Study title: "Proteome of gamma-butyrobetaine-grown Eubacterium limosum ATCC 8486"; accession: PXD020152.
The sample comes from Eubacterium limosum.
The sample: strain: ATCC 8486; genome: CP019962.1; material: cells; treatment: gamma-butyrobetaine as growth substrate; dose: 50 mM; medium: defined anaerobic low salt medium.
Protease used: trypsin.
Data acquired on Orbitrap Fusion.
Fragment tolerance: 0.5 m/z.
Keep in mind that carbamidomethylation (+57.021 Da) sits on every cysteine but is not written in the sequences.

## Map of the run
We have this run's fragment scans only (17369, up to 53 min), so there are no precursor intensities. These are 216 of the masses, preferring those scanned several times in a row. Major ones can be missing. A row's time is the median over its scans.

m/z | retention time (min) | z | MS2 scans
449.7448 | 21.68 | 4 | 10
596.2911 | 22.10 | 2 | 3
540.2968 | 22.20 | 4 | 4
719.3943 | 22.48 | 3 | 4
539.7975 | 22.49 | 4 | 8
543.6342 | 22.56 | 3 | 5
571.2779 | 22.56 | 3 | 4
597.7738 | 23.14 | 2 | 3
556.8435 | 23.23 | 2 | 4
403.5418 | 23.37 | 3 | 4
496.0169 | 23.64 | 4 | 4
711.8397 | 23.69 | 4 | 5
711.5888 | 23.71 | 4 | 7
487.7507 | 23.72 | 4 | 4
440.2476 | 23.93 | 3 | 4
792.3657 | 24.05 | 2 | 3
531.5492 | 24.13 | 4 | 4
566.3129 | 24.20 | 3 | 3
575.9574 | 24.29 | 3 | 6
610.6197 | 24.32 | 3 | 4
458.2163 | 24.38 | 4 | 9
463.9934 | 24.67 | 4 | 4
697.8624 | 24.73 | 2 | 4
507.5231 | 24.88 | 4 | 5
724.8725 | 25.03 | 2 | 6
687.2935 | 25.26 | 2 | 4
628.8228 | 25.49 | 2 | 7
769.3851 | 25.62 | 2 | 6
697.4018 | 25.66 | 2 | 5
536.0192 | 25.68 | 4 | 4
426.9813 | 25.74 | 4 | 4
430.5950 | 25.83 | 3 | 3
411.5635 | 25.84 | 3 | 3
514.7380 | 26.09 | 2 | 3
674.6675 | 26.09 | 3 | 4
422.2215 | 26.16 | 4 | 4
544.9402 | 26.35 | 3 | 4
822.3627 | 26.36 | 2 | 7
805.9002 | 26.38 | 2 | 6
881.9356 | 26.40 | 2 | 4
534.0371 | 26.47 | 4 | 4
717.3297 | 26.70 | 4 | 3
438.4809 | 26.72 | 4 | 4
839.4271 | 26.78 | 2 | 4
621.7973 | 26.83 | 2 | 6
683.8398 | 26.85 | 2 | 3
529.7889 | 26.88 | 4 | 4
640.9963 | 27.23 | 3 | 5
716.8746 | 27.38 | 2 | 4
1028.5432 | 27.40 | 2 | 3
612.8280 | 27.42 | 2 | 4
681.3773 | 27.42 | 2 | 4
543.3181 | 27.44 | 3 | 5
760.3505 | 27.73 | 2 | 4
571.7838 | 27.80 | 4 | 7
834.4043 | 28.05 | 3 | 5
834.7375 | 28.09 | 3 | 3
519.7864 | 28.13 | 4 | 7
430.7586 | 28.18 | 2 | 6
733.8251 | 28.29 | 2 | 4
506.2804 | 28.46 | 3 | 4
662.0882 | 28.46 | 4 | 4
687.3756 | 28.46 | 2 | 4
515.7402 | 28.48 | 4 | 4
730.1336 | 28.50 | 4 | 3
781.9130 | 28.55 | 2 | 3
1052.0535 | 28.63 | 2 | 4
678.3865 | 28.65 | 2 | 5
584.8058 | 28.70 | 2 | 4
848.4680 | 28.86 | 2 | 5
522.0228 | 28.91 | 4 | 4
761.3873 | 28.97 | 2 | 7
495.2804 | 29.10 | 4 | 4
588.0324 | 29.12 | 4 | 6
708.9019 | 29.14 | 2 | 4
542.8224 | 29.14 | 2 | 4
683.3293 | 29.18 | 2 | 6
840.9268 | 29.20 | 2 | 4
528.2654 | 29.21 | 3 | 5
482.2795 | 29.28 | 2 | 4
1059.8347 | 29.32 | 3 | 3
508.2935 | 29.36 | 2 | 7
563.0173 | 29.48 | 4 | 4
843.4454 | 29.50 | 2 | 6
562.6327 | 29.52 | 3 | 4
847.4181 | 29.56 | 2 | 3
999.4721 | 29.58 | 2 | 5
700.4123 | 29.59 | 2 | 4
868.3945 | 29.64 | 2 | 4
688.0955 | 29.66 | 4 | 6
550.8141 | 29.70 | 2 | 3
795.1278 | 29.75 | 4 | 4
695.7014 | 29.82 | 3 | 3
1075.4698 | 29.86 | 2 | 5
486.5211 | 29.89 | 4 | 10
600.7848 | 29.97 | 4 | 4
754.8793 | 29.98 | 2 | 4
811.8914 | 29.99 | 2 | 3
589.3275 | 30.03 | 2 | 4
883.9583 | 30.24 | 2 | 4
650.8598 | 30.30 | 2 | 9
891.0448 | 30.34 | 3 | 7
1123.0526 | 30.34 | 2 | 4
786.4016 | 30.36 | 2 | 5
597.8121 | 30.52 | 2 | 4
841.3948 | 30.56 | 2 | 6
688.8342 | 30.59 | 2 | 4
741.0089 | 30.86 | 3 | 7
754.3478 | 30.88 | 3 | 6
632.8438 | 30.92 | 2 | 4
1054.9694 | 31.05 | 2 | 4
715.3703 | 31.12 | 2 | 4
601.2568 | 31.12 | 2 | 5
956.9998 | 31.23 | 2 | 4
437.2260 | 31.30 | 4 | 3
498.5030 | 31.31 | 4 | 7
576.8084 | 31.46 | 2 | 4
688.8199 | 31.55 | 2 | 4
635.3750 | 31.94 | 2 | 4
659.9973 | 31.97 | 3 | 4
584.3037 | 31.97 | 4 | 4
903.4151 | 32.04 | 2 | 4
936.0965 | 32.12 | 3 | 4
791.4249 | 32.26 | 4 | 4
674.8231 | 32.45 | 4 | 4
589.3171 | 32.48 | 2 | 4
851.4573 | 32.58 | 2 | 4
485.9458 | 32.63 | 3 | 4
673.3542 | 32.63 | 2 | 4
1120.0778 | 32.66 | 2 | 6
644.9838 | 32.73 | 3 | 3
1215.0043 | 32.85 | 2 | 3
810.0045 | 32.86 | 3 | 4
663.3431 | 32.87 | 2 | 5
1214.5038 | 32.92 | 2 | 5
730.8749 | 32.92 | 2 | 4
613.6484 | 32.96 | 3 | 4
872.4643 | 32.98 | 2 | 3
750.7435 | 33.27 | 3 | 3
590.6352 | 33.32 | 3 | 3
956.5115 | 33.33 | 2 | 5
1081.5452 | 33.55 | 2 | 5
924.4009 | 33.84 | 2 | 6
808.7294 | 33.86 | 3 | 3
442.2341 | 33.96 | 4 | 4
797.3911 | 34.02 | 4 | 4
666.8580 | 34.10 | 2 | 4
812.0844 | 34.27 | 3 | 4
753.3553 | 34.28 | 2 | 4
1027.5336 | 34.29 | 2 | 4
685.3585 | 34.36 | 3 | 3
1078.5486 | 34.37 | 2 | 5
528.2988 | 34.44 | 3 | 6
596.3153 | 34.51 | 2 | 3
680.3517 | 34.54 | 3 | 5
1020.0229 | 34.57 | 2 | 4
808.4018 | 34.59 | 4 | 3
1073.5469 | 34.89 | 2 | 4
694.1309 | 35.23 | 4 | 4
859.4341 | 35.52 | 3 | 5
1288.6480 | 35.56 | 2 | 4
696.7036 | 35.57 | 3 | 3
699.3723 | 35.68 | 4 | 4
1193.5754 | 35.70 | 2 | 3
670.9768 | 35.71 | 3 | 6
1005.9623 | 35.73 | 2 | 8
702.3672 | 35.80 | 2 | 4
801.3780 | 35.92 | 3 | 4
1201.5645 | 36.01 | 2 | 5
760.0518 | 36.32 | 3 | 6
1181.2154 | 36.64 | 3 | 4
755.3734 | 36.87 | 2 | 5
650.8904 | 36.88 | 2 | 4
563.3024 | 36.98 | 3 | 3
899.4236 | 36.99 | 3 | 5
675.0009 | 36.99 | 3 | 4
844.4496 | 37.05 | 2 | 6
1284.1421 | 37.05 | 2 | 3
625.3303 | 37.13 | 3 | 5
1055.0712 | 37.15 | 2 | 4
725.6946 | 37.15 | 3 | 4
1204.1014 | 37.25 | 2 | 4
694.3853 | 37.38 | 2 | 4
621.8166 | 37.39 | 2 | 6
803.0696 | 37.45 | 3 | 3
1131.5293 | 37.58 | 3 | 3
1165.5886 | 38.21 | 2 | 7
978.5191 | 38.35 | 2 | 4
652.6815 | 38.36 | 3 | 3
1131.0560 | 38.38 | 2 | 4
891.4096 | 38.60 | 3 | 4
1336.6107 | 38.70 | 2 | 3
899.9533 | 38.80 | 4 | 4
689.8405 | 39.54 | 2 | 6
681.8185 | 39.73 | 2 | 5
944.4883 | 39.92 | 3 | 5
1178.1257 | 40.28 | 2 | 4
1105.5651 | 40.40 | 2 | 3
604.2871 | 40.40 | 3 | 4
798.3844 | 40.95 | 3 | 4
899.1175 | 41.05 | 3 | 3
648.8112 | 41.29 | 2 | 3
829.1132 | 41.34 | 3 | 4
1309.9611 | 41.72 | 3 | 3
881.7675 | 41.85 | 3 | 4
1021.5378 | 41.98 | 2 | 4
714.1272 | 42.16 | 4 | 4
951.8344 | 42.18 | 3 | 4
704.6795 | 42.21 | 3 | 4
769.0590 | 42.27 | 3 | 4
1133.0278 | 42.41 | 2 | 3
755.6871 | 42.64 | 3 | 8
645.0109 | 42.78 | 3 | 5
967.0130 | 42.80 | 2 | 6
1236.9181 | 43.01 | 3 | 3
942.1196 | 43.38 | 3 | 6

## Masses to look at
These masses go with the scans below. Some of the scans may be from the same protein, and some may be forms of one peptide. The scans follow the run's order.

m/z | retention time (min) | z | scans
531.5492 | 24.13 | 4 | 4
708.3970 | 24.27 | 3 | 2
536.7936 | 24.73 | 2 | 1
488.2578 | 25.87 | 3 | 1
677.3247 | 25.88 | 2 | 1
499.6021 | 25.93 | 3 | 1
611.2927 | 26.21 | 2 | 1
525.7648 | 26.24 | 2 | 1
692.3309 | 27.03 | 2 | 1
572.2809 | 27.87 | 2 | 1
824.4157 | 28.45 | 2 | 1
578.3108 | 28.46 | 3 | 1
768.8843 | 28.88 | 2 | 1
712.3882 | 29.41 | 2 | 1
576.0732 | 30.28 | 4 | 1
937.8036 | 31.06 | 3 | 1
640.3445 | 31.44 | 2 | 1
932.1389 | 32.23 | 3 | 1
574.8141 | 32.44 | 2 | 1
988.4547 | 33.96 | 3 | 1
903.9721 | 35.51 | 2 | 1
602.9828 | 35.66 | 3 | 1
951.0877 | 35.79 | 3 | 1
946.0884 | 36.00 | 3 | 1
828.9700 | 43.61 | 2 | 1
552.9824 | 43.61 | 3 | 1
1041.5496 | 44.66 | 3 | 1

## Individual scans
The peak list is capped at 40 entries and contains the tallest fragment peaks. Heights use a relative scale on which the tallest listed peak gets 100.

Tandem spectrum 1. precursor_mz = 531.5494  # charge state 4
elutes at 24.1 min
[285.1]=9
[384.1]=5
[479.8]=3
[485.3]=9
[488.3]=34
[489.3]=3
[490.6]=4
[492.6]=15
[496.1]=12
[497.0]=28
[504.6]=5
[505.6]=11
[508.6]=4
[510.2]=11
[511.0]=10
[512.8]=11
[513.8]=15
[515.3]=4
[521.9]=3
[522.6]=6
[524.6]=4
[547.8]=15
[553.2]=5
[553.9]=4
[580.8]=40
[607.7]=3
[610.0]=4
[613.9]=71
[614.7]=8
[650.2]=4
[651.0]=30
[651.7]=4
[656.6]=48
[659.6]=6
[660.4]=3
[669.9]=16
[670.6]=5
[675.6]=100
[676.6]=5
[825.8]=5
Call: VGQVVSVHVIPRPHQDVEK
Confidence in the match: 99%
Other candidates: none close
Fragment matches:
y18(3+): 675.6
y16(3+): 613.9
y17(3+): 656.6
y15(3+): 580.8
y14(3+): 547.8
b10(2+): 510.2
b3: 285.1
b4: 384.1
y10(2+): 610.0

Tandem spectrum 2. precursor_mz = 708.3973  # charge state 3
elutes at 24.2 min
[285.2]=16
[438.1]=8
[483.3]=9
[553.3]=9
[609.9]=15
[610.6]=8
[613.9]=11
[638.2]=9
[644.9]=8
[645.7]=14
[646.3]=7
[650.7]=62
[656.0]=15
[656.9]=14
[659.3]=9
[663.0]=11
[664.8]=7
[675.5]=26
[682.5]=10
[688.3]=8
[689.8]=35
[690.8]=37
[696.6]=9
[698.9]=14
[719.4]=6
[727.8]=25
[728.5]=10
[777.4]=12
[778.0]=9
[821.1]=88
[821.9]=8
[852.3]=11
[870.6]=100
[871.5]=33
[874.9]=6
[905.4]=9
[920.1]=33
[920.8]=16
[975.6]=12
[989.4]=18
Same neutral mass as scan 1, at another charge and at about the same time. Recurring here: that scan's b3, y10(2+), y16(3+) and y18(3+).
Call: VGQVVSVHVIPRPHQDVEK
Confidence in the match: 99%
Other candidates: none close
Fragment matches:
y15(2+): 870.6
y14(2+): 821.1
y16(2+): 920.1
y18(3+): 675.5
y12(2+): 727.8
b18(2+): 989.4
b3: 285.2
y10(2+): 609.9
y13(2+): 777.4
y7: 852.3
y16(3+): 613.9
b9: 905.4
y9(2+) or b6-NH3: 553.3
y11(2+): 659.3
b5: 483.3
b16(2+): 874.9

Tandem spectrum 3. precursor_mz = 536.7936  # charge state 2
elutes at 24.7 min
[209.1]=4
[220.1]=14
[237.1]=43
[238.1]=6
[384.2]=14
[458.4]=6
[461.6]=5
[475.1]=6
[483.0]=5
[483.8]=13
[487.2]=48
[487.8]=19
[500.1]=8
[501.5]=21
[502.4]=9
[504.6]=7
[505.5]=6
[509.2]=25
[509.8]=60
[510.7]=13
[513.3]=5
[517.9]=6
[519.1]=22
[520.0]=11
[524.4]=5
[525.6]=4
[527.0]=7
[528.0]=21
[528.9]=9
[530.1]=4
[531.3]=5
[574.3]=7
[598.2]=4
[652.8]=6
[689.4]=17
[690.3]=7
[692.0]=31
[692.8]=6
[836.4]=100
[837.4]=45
Call: VHFDVTQVK
Confidence in the match: 99%
Other candidates: none close
Fragment matches:
y7: 836.4
y8(2+): 487.2
y7 13C: 837.4
b2: 237.1
precursor-H2O(2+): 528.0
y6: 689.4
b2-NH3: 220.1
b3: 384.2
y6 13C: 690.3
y5: 574.3
b5: 598.2
a2: 209.1

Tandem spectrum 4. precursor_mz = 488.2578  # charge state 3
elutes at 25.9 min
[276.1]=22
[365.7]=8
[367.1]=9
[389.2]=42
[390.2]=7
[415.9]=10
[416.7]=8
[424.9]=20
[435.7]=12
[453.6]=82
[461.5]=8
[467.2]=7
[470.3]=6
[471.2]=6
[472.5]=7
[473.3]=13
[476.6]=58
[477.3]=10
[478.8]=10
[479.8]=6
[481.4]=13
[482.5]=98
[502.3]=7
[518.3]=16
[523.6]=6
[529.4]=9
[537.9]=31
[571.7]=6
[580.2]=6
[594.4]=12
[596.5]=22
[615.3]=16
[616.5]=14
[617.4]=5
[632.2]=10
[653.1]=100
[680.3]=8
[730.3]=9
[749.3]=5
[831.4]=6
Call: LKEMIDTNEITR
Confidence in the match: 99%
Other candidates: none close
Fragment matches:
precursor-H2O(3+): 482.5
y3: 389.2
b9(2+): 537.9
y2: 276.1
y7(2+): 424.9
b5: 615.3
y4: 518.3
b8(2+): 473.3
y8(2+): 481.4
b10(2+): 594.4
y5: 632.2
b6: 730.3
y6(2+): 367.1
b6(2+): 365.7
y3 13C: 390.2
b4: 502.3
b7: 831.4

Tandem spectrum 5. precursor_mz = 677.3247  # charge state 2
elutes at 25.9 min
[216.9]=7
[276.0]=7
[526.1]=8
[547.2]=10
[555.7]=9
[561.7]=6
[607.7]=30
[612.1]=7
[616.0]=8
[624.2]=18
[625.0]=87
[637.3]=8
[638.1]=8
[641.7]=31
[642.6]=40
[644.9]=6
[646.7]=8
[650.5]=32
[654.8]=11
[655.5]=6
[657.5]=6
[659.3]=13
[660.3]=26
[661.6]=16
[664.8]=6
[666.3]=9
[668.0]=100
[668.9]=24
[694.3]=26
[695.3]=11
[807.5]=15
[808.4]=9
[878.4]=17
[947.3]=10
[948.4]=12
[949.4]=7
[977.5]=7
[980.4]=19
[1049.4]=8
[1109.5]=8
Call: MTNEALGM[+15.9949]IETK
Confidence in the match: 99%
Other candidates: none close
Fragment matches:
precursor-H2O(2+): 668.0
y6: 694.3
b6: 660.3
y8: 878.4
y7: 807.5
y6 13C: 695.3
b5: 547.2
y7 13C: 808.4
y5: 637.3
y11(2+): 612.1
b9: 977.5
y10(2+): 561.7

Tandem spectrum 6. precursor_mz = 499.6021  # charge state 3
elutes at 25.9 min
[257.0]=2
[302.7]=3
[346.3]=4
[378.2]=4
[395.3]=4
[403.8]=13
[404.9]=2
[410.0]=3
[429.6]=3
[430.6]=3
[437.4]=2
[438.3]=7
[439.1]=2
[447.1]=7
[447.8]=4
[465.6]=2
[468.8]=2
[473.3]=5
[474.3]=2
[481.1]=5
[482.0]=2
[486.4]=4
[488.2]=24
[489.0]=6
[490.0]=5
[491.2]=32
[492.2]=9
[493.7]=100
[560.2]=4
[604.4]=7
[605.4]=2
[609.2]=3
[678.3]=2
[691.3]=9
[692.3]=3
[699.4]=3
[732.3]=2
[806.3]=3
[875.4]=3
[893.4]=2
Call: AVHLEAGQSIICAK
Confidence in the match: 99%
Other candidates: none close
Fragment matches:
precursor-H2O(3+): 493.7
y4: 491.2
b8(2+): 403.8
y6: 691.3
y4 13C: 492.2
y5: 604.4
y3: 378.2
y6(2+): 346.3
b9-H2O: 875.4
b8: 806.3
y6 13C: 692.3
b9: 893.4
y5 13C: 605.4
b7: 678.3

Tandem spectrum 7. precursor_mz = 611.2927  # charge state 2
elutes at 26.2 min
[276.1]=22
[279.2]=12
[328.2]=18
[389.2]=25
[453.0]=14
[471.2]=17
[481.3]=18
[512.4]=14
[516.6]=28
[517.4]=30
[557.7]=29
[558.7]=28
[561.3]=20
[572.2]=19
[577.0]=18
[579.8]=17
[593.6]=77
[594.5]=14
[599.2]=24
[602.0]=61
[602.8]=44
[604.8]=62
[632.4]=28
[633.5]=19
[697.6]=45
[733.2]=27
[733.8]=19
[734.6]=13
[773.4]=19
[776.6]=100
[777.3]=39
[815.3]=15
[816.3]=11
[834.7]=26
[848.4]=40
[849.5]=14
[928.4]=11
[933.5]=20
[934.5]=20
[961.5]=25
Compared with scan 4, this peptide measures about 241.18 Da lighter. Shared peaks include scan 4's y2, y3, y5 and y8(2+).
Call: EMIDTNEITR
Confidence in the match: 99%
Other candidates: none close
Fragment matches:
precursor-H2O(2+): 602.0
y7: 848.4
y5: 632.4
y3: 389.2
y8: 961.5
y2: 276.1
b5-H2O: 572.2
y8(2+): 481.3
b4-H2O: 471.2
b7-H2O: 815.3
y7 13C: 849.5
b8-H2O: 928.4

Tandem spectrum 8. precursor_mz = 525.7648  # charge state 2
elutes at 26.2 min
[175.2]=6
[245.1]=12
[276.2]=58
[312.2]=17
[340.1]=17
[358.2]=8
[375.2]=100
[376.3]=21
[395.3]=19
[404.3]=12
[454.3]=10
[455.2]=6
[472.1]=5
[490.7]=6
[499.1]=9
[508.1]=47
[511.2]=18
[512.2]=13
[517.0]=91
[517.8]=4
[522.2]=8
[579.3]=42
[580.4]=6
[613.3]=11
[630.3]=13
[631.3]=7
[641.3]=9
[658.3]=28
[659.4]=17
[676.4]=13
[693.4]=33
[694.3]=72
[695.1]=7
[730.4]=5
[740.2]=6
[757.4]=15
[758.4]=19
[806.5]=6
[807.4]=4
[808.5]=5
Call: EDINGFVTR
Confidence in the match: 99%
Other candidates: none close
Fragment matches:
y3: 375.2
precursor-H2O(2+): 517.0
y2: 276.2
y5: 579.3
y6: 693.4
b6-H2O: 658.3
y3 13C: 376.3
b7-NH3: 758.4
b5-H2O: 511.2
b3-H2O: 340.1
b7-H2O: 757.4
b6 or y6-NH3: 676.4
b2: 245.1
b4-H2O: 454.3
y4: 522.2
b3: 358.2
y5 13C: 580.4
y1: 175.2
y7: 806.5
b4: 472.1

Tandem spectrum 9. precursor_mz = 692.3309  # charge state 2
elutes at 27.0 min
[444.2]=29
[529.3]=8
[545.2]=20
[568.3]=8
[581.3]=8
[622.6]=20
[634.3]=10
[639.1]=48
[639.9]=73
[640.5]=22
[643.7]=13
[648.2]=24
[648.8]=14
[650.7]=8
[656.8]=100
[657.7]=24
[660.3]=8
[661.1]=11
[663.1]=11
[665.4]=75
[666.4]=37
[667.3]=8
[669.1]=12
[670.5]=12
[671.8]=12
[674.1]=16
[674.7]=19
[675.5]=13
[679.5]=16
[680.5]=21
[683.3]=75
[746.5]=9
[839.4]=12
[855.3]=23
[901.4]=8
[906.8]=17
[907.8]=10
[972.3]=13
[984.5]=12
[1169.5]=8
Call: LTNAEYFTPN[+0.9840]GR
Confidence in the match: 65%
Other candidates: something else [35%]
Fragment matches:
precursor-H2O(2+): 683.3
y4: 444.2
y7: 855.3
y5: 545.2
b7: 839.4
y8: 984.5
b5: 529.3
y10: 1169.5

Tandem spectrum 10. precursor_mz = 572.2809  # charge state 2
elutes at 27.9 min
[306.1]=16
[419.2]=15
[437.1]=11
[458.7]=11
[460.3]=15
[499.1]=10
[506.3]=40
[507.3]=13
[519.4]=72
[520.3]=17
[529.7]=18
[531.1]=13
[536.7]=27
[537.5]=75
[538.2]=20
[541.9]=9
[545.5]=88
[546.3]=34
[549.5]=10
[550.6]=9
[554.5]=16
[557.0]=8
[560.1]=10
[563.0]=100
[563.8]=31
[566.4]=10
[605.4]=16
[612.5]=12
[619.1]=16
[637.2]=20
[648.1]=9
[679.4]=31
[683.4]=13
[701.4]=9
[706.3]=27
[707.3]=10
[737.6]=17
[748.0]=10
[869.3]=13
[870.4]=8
Call: GSEYTVSLMR isolated at M+1
Confidence in the match: 99%
Other candidates: none close
Fragment matches:
precursor-H2O(2+): 563.0
y4: 506.3
y6: 706.3
b6: 637.2
b5: 538.2
y5: 605.4
b6-H2O: 619.1
y2: 306.1
y3: 419.2
y4 13C: 507.3
y7: 869.3
b4: 437.1
y6 13C: 707.3
y7 13C: 870.4

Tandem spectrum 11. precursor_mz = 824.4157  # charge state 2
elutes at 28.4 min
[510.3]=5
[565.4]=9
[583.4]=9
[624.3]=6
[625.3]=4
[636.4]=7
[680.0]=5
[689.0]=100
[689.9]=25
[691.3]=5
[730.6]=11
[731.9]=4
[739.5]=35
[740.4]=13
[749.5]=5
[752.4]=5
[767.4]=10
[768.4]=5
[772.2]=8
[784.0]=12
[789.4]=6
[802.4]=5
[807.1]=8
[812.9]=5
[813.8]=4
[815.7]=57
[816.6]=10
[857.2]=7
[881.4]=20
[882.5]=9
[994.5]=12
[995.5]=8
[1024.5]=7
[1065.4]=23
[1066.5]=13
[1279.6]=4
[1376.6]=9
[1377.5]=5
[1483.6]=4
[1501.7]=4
Call: GLTPDVAIEQNEAYK
Confidence in the match: 99%
Other candidates: none close
Fragment matches:
y12(2+): 689.0
precursor-H2O(2+): 815.7
y13(2+): 739.5
y9: 1065.4
y7: 881.4
y9 13C: 1066.5
y8: 994.5
y13-H2O(2+): 730.6
b8: 767.4
y12: 1376.6
y7 13C: 882.5
b6: 583.4
b6-H2O: 565.4
y8 13C: 995.5
b10: 1024.5
b7-H2O: 636.4
y5: 624.3
y6: 752.4
b8 13C: 768.4
b8-H2O: 749.5
y12 13C: 1377.5
y12-H2O(2+): 680.0
y4: 510.3
y11: 1279.6
b14-H2O: 1483.6
b14: 1501.7

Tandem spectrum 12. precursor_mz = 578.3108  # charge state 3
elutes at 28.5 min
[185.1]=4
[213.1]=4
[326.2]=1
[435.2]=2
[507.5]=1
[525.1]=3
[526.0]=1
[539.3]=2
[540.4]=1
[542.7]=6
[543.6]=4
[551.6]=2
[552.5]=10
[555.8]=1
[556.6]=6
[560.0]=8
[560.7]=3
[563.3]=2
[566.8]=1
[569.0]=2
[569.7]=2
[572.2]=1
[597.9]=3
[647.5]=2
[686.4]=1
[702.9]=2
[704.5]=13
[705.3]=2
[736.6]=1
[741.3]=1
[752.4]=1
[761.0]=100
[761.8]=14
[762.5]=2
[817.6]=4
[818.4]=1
Call: VILNVDSTEMADGLKK
Confidence in the match: 99%
Other candidates: none close
Fragment matches:
y14(2+): 761.0
y13(2+): 704.5
b10-H2O(2+): 542.7
y15(2+): 817.6
a2: 185.1
b2: 213.1
y11(2+): 597.9
y12(2+): 647.5
y7: 762.5

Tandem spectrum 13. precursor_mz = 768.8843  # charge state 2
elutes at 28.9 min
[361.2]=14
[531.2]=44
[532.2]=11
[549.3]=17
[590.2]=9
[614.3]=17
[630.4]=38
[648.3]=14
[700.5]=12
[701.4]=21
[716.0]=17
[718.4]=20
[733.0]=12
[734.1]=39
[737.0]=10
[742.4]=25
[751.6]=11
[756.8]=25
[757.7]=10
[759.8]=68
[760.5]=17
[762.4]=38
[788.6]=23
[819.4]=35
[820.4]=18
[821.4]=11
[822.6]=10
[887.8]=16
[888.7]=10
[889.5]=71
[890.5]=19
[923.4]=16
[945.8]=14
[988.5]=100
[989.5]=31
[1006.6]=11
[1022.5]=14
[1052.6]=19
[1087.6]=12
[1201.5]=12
Call: YN[+0.9840]GGGVVTSAVAVADR
Confidence in the match: 95%
Other candidates: none close
Fragment matches:
y10: 988.5
y9: 889.5
precursor-H2O(2+): 759.8
y5 or b6-H2O: 531.2
y6: 630.4
b9-NH3: 819.4
y10 13C: 989.5
y8: 788.6
y7: 701.4
y9 13C: 890.5
b9-NH3 13C: 820.4
b6: 549.3
y3: 361.2
b7: 648.3
y11: 1087.6
b11: 1006.6

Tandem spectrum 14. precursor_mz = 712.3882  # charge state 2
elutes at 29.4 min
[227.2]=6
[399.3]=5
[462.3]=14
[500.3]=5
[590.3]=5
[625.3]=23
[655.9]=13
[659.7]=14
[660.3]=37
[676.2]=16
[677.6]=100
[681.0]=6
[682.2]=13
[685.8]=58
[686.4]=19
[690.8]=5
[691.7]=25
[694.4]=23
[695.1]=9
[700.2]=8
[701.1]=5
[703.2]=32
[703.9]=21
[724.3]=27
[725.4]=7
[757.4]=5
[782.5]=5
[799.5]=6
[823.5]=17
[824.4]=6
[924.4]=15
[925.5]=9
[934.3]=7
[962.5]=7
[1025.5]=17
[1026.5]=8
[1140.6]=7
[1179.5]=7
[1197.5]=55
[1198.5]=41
Call: LLGDTTVVYTVDK
Confidence in the match: 99%
Other candidates: none close
Fragment matches:
y11: 1197.5
y11 13C: 1198.5
precursor-H2O(2+): 703.2
y6: 724.3
y5: 625.3
y9: 1025.5
y7: 823.5
y8: 924.4
y4: 462.3
y12(2+): 655.9
b7-H2O: 682.2
y8 13C: 925.5
b7: 700.2
y9 13C: 1026.5
b9: 962.5
y11-H2O: 1179.5
y10: 1140.6
y6 13C: 725.4
b8: 799.5
b2: 227.2
y7 13C: 824.4
b5: 500.3
y11-H2O(2+): 590.3
b7 13C: 701.1
b4: 399.3
b8-NH3: 782.5

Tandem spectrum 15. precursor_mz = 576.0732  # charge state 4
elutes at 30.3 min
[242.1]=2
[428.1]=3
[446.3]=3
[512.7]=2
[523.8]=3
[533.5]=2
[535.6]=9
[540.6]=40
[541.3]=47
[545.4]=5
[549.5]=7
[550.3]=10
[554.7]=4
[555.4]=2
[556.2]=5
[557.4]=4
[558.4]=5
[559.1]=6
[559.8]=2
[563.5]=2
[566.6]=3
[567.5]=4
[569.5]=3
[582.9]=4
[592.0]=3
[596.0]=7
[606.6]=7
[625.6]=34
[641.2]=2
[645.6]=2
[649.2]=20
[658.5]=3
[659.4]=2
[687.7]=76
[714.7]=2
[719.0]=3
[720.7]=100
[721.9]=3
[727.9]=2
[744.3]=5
Call: AAVDAGAAAADKVGQVVSVHVIPR
Confidence in the match: 99%
Other candidates: none close
Fragment matches:
y22(3+) or y6: 720.7
y21(3+): 687.7
y19(3+): 625.6
y20(3+) or b15(2+): 649.2
y15(3+): 535.6
b5: 428.1
b3: 242.1

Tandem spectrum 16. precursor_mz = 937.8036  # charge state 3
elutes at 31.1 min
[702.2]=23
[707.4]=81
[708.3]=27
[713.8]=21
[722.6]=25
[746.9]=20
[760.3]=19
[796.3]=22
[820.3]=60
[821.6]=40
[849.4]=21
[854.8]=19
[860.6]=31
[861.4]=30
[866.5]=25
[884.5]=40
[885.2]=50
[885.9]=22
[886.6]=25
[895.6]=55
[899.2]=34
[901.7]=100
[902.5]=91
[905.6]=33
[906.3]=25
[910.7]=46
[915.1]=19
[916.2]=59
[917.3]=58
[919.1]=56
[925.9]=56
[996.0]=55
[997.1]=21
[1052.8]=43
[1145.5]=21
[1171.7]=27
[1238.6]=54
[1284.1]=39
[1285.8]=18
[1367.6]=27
Call: LTEYSEHKLDLNEGTM[+15.9949]ILSVYNPK isolated at M+1
Confidence in the match: 90%
Other candidates: none close
Fragment matches:
y6: 707.4
y7: 820.3
b17(2+): 996.0
y11: 1238.6
b18(2+): 1052.8
b22(2+): 1284.1
y6 13C: 708.3
y12: 1367.6
b12(2+): 722.6
b18(3+): 702.2
b20(2+): 1145.5
b12-NH3(2+) or b12-H2O(2+): 713.8

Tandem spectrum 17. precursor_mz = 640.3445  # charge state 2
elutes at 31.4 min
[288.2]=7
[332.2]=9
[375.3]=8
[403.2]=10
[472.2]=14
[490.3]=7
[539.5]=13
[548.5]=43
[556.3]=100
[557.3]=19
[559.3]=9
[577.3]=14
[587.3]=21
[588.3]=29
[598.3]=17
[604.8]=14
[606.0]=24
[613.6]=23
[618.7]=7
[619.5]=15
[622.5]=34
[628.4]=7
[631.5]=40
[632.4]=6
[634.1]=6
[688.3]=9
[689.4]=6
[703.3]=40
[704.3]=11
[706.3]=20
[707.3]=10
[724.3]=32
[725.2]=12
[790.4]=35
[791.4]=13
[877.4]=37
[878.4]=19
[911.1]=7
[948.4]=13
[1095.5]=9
Call: IAFASSFPGNIR
Confidence in the match: 99%
Other candidates: none close
Fragment matches:
y5: 556.3
y10(2+): 548.5
precursor-H2O(2+): 631.5
y6: 703.3
y8: 877.4
y7: 790.4
b7: 724.3
b7-H2O: 706.3
y5 13C: 557.3
b9: 878.4
b5-H2O: 472.2
b6: 577.3
y7 13C: 791.4
y9: 948.4
b7 13C: 725.2
y6 13C: 704.3
b7-H2O 13C: 707.3
b4: 403.2
b3: 332.2
b6-H2O: 559.3
y10: 1095.5
a4: 375.3
y2: 288.2
b5: 490.3

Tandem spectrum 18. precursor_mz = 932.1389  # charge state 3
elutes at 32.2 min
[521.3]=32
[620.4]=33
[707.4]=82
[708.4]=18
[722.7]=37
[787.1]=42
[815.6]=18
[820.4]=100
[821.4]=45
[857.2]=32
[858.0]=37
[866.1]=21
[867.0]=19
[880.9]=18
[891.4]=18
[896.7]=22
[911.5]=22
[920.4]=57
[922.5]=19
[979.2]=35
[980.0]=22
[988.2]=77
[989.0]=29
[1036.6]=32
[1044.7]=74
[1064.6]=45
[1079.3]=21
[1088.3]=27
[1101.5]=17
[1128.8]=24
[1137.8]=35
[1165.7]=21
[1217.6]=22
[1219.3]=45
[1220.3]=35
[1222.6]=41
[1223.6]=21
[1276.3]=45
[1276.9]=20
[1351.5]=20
Call: LTEYSEHKLDLNEGTMILSVYNPK
Confidence in the match: 99%
Other candidates: none close
Fragment matches:
y7: 820.4
y6: 707.4
b17(2+): 988.2
b18(2+): 1044.7
y9: 1064.6
y7 13C: 821.4
b22(2+): 1276.3
b21(2+): 1219.3
b13(2+): 787.1
y11: 1222.6
b12(2+): 722.7
b17-H2O(2+): 979.2
b20(2+): 1137.8
y5: 620.4
y18(2+): 1036.6
y4: 521.3
b19(2+): 1088.3
b20-H2O(2+): 1128.8
y11 13C: 1223.6
b15(2+): 866.1
b19-H2O(2+): 1079.3
y10: 1165.7
y12: 1351.5
b16-H2O(2+): 922.5
y6 13C: 708.4
b14(2+): 815.6
b9 or y19(2+): 1101.5

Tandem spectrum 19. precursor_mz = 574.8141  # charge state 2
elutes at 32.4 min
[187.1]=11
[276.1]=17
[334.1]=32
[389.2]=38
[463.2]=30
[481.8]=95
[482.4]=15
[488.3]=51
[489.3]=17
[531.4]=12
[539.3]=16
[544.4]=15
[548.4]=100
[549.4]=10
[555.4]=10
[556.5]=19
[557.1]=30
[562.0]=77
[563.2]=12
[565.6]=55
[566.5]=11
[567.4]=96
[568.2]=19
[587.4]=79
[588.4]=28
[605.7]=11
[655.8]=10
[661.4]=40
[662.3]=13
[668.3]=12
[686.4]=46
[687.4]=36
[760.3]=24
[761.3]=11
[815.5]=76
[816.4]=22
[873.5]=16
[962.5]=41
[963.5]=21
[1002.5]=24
Call: DAFEVVVLEK
Confidence in the match: 99%
Other candidates: none close
Fragment matches:
y8(2+): 481.8
y5: 587.4
y7: 815.5
precursor-H2O(2+): 565.6
y4: 488.3
y6: 686.4
y8: 962.5
b6: 661.4
y3: 389.2
b3: 334.1
b4: 463.2
y5 13C: 588.4
b7: 760.3
b9: 1002.5
y7 13C: 816.4
y8 13C: 963.5
y4 13C: 489.3
y2: 276.1
b8: 873.5
b6 13C: 662.3
b2: 187.1
b7 13C: 761.3

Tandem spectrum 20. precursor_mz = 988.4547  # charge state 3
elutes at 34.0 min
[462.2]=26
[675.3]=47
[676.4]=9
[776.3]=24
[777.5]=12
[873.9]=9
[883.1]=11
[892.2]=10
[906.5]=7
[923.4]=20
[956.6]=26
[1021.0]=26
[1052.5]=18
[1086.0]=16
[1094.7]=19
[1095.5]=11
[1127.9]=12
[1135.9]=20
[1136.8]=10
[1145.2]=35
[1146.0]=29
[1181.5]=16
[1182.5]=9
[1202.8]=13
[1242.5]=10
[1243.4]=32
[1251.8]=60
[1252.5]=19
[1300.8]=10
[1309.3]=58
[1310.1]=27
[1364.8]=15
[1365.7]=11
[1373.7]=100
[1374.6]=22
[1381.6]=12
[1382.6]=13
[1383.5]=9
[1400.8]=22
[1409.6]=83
Call: KMESANYSDDGIATVSLEEFTNVDEAK
Confidence in the match: 90%
Other candidates: none close
Fragment matches:
b25(2+): 1373.7
b26(2+): 1409.6
b23(2+): 1251.8
b24(2+): 1309.3
y6: 675.3
b21(2+): 1145.2
b19(2+): 1021.0
y4: 462.2
b18(2+): 956.6
y7: 776.3
b21-H2O(2+): 1135.9
y8: 923.4
b20(2+): 1094.7
y9: 1052.5
y10: 1181.5
b13: 1382.6
y12: 1381.6
y7 13C: 777.5
b17(2+): 892.2
y6 13C: 676.4
b13 13C: 1383.5
y10 13C: 1182.5
y8-NH3: 906.5

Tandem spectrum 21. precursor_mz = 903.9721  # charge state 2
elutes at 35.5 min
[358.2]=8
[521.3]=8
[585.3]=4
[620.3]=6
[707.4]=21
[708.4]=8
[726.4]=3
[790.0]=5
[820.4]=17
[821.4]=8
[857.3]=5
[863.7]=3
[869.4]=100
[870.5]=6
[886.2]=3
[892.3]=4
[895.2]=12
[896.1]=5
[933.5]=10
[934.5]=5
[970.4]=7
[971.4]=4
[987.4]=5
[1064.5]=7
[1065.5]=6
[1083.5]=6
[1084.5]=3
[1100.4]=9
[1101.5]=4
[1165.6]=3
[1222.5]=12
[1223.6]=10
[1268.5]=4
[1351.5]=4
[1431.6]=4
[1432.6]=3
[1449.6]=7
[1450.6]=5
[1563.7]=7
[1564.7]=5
Compared with scan 18, this peptide measures about 987.47 Da lighter. Shared peaks include scan 18's y4, y5, y6, y7, y9, y10, y11 and y12.
Call: LDLNEGTMILSVYNPK
Confidence in the match: 99%
Other candidates: none close
Fragment matches:
y6: 707.4
y7: 820.4
precursor-H2O(2+): 895.2
y11: 1222.5
y11 13C: 1223.6
y8: 933.5
b10: 1100.4
y7 13C: 821.4
y4: 521.3
y6 13C: 708.4
y3: 358.2
b14: 1563.7
b9-NH3: 970.4
y9: 1064.5
b13: 1449.6
y5: 620.3
b10-NH3: 1083.5
y9 13C: 1065.5
y8 13C: 934.5
b14 13C: 1564.7
b13 13C: 1450.6
b8-NH3: 857.3
y14(2+): 790.0
b9: 987.4
b10 13C: 1101.5
b9-NH3 13C: 971.4
b13-H2O: 1431.6
b5: 585.3
b12-H2O: 1268.5
y12: 1351.5
b10-NH3 13C: 1084.5
y10: 1165.6
b7-NH3: 726.4

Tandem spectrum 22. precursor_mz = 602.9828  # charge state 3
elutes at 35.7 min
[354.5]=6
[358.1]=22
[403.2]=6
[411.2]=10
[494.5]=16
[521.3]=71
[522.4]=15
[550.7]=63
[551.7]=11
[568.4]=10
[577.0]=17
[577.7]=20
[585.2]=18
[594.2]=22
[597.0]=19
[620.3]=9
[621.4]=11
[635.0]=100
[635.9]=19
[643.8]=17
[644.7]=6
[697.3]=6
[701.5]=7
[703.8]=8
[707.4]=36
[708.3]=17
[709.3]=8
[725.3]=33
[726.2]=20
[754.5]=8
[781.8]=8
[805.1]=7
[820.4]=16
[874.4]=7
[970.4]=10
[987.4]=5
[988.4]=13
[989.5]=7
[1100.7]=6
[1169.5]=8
The same neutral mass as scan 21, in a different charge state and at about the same time. Shared peaks include scan 21's b5, b9, b10, y3, y4, y5, y6 and y7.
Call: LDLNEGTMILSVYNPK
Confidence in the match: 90%
Other candidates: none close
Fragment matches:
b12-H2O(2+): 635.0
y4: 521.3
b10(2+): 550.7
y6: 707.4
b13(2+) or b7-H2O: 725.3
b11(2+): 594.2
y3: 358.1
precursor-H2O(3+): 597.0
b5: 585.2
y6 13C: 708.3
b12(2+): 643.8
y7: 820.4
b9(2+): 494.5
y4 13C: 522.4
b9-NH3: 970.4
y7(2+): 411.2
y5: 620.3
b8: 874.4
b10: 1100.7
b9: 987.4

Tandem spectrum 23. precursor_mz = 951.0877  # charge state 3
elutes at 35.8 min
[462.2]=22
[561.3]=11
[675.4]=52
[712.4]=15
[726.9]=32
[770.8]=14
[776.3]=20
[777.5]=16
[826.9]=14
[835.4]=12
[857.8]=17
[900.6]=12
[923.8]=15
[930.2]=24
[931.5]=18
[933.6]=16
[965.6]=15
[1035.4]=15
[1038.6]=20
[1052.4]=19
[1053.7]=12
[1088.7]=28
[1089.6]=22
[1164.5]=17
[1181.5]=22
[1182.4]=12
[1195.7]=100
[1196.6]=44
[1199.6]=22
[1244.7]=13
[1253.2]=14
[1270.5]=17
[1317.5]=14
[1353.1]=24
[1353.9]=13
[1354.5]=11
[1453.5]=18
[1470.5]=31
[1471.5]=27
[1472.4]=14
Relative to scan 20, this peptide measures about 112.10 Da lighter. The peaks in common include that scan's y4, y6, y7, y9 and y10. Shifted by that mass, divided by the ion's charge: scan 20's b13 to 1270.5 (b12 here), b18(2+) to 900.6 (b17(2+) here), b20(2+) to 1038.6 (b19(2+) here), b21(2+) to 1088.7 (b20(2+) here), b23(2+) to 1195.7 (b22(2+) here).
Call: M[+15.9949]ESANYSDDGIATVSLEEFTNVDEAK
Confidence in the match: 99%
Other candidates: none close
Fragment matches:
b22(2+): 1195.7
y6: 675.4
b14-H2O(2+): 726.9
b14: 1470.5
b20(2+): 1088.7
b14 13C: 1471.5
b25(2+) or y25(2+): 1353.1
y10: 1181.5
b11: 1199.6
y4: 462.2
b19(2+): 1038.6
y7: 776.3
y9: 1052.4
b12: 1270.5
y10-NH3: 1164.5
b6: 712.4
y9-NH3: 1035.4
y15(2+) or b16-H2O(2+): 826.9
b24(2+): 1317.5
b23(2+): 1253.2
y23(2+): 1244.7
b17(2+): 900.6
y5: 561.3

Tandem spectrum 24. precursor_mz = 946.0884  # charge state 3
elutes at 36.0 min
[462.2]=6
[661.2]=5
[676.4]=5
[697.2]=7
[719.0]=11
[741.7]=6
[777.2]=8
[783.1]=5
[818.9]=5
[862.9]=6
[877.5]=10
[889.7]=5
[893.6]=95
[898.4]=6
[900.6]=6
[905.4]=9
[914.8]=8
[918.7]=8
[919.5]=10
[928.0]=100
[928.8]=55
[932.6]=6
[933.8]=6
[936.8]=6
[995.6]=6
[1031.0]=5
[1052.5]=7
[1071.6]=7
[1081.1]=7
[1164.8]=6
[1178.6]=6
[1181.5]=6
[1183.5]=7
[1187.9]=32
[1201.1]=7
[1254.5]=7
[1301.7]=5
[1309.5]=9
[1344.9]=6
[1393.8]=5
Call: MESANYSDDGIATVSLEEFTNVDEAK isolated at M+1
Confidence in the match: 90%
Other candidates: none close
Fragment matches:
b22(2+): 1187.9
b14-H2O(2+): 719.0
y8-H2O: 905.4
b24(2+): 1309.5
b20(2+): 1081.1
b11: 1183.5
b12: 1254.5
y9: 1052.5
y10: 1181.5
y4: 462.2
b22-H2O(2+): 1178.6
b8: 898.4

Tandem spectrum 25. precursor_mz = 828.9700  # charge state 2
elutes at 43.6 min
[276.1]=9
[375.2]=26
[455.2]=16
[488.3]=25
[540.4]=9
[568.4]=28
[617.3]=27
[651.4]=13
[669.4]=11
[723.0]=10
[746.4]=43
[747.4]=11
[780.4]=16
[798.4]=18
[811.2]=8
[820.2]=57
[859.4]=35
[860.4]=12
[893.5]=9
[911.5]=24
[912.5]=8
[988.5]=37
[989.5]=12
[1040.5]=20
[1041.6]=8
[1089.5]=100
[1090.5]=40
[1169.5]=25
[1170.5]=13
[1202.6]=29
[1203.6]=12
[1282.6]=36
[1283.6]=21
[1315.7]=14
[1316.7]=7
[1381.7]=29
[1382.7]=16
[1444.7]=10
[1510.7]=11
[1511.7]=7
Call: VLELLTELEELVEK
Confidence in the match: 99%
Other candidates: none close
Fragment matches:
y9: 1089.5
precursor-H2O(2+): 820.2
y6: 746.4
y9 13C: 1090.5
y8: 988.5
b11: 1282.6
y7: 859.4
b12: 1381.7
y10: 1202.6
b5: 568.4
y5: 617.3
y3: 375.2
b10: 1169.5
y4: 488.3
b8: 911.5
b11 13C: 1283.6
b9: 1040.5
b7: 798.4
b4: 455.2
b7-H2O: 780.4
b12 13C: 1382.7
y11: 1315.7
b10 13C: 1170.5
b6-H2O: 651.4
y7 13C: 860.4
y10 13C: 1203.6
y8 13C: 989.5
y6 13C: 747.4
b13: 1510.7
b6: 669.4
y12: 1444.7
y12(2+): 723.0
a5: 540.4
y2: 276.1
b8-H2O: 893.5
b8 13C: 912.5
b9 13C: 1041.6
b13 13C: 1511.7
y11 13C: 1316.7

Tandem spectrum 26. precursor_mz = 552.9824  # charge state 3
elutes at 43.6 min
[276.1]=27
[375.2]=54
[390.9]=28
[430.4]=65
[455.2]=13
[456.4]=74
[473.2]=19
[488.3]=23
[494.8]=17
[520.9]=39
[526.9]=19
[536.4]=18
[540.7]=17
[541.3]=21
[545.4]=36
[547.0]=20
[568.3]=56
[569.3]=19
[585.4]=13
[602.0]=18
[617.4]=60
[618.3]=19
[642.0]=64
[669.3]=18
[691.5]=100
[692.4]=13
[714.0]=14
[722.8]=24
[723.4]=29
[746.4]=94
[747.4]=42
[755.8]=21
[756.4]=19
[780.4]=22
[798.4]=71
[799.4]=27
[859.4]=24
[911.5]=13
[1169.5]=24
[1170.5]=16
Same neutral mass as scan 25, in a different charge state and at about the same time. Recurring here: scan 25's b10, y2, y3, y4, y5, y6, y7 and y12(2+).
Call: VLELLTELEELVEK
Confidence in the match: 99%
Other candidates: none close
Fragment matches:
b12(2+): 691.5
y6: 746.4
b8(2+): 456.4
b7: 798.4
y7(2+): 430.4
b11(2+): 642.0
y5: 617.4
b5: 568.3
y3: 375.2
y6 13C: 747.4
b9(2+): 520.9
y9(2+): 545.4
b7-H2O(2+): 390.9
b7 13C: 799.4
y2: 276.1
y7: 859.4
b10: 1169.5
y12(2+): 722.8
y4: 488.3
b7-H2O: 780.4
b13(2+): 755.8
precursor-H2O(3+): 547.0
y5 13C: 618.3
b5 13C: 569.3
y10(2+): 602.0
b6: 669.3
y9-H2O(2+): 536.4
y8(2+): 494.8
b10 13C: 1170.5
y12-H2O(2+): 714.0
b4: 455.2
b10(2+): 585.4
b8: 911.5

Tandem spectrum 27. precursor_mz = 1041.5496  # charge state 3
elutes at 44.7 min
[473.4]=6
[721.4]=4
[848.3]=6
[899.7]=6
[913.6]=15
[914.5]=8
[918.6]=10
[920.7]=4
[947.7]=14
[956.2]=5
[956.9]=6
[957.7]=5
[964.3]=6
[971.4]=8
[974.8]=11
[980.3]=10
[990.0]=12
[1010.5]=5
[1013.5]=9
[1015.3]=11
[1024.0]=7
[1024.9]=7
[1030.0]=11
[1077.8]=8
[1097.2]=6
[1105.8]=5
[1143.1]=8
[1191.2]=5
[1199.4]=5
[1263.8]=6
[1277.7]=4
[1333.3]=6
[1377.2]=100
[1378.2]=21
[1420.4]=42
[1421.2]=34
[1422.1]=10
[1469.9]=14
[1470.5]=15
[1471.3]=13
Call: ALVSPEEIMEIIDEIREELPTELVQAR
Confidence in the match: 90%
Other candidates: none close
Fragment matches:
y24(2+): 1420.4
y8: 913.6
y25(2+): 1469.9
y25(3+): 980.3
y23(3+): 918.6
y19(2+): 1143.1
y8 13C: 914.5
y21(2+): 1263.8
y15(2+): 899.7
y4: 473.4
b19(2+): 1105.8
y16(2+): 956.2
y20(2+): 1199.4

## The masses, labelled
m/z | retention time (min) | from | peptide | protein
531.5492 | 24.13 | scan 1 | VGQVVSVHVIPRPHQDVEK | pduA
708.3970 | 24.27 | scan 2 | VGQVVSVHVIPRPHQDVEK | pduA
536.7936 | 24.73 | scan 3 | VHFDVTQVK | TIGR00266 family protein (A0AAC9QSW6)
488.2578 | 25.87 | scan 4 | LKEMIDTNEITR | ATPase (A0AAC9QTZ6)
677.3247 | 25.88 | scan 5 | MTNEALGM[+15.9949]IETK | pduA
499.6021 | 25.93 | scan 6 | AVHLEAGQSIICAK | TIGR00266 family protein (A0AAC9QSW6)
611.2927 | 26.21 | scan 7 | EMIDTNEITR | ATPase (A0AAC9QTZ6)
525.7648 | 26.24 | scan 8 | EDINGFVTR | Uncharacterized protein (A0AAC9QVF2)
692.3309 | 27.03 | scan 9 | LTNAEYFTPN[+0.9840]GR (uncertain) | Carboxyl-terminal protease (A0AAC9QVR0), if the peptide is right
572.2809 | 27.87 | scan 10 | GSEYTVSLMR isolated at M+1 | Carboxyl-terminal protease (A0AAC9QVR0)
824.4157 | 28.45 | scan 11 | GLTPDVAIEQNEAYK | Carboxyl-terminal protease (A0AAC9QVR0)
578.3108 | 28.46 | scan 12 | VILNVDSTEMADGLKK | Carboxyl-terminal protease (A0AAC9QVR0)
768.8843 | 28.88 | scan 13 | YN[+0.9840]GGGVVTSAVAVADR | Carboxyl-terminal protease (A0AAC9QVR0)
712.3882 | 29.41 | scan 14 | LLGDTTVVYTVDK | Carboxyl-terminal protease (A0AAC9QVR0)
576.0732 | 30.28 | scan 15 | AAVDAGAAAADKVGQVVSVHVIPR | pduA
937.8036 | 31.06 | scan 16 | LTEYSEHKLDLNEGTM[+15.9949]ILSVYNPK isolated at M+1 | Uncharacterized protein (A0AAC9QVF2)
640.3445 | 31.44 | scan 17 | IAFASSFPGNIR | TIGR00266 family protein (A0AAC9QSW6)
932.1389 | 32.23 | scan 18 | LTEYSEHKLDLNEGTMILSVYNPK | Uncharacterized protein (A0AAC9QVF2)
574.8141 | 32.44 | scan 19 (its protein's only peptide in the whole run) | DAFEVVVLEK | GIY-YIG nuclease family protein (A0ABT5UN80) (rests on one peptide)
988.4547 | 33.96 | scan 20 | KMESANYSDDGIATVSLEEFTNVDEAK | Uncharacterized protein (A0AAC9QVF2)
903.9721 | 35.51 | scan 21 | LDLNEGTMILSVYNPK | Uncharacterized protein (A0AAC9QVF2)
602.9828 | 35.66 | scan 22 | LDLNEGTMILSVYNPK | Uncharacterized protein (A0AAC9QVF2)
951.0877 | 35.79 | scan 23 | M[+15.9949]ESANYSDDGIATVSLEEFTNVDEAK | Uncharacterized protein (A0AAC9QVF2)
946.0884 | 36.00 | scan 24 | MESANYSDDGIATVSLEEFTNVDEAK isolated at M+1 | Uncharacterized protein (A0AAC9QVF2)
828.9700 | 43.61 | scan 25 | VLELLTELEELVEK | ATPase (A0AAC9QTZ6)
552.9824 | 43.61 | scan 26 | VLELLTELEELVEK | ATPase (A0AAC9QTZ6)
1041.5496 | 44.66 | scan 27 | ALVSPEEIMEIIDEIREELPTELVQAR | ATPase (A0AAC9QTZ6)

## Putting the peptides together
- Scans 1, 2, 5 and 15: 3 peptides of Ethanolamine utilization protein EutM (pduA, A0A0U3FC86). These scans cover residues 1-12 and 56-86 of its 91 residues.
- Scans 3, 6 and 17: 3 peptides of TIGR00266 family protein (B2M23_05970, A0AAC9QSW6). These scans cover residues 74-99 and 173-181 of its 228 residues.
- Scans 4, 7, 25, 26 and 27: 4 peptides of ATPase (B2M23_10095, A0AAC9QTZ6). These scans cover residues 3-16, 26-52 and 80-91 of its 148 residues.
- Scans 8, 16, 18, 20, 21, 22, 23 and 24: 5 peptides of Uncharacterized protein (B2M23_12640, A0AAC9QVF2). These scans cover residues 12-38 and 47-79 of its 89 residues.
- Scans 10, 11, 12, 13 and 14: 5 peptides of Carboxyl-terminal protease (B2M23_14155, A0AAC9QVR0). These scans cover residues 39-54, 160-169, 246-274 and 362-376 of its 399 residues. Scan 9 may belong here too.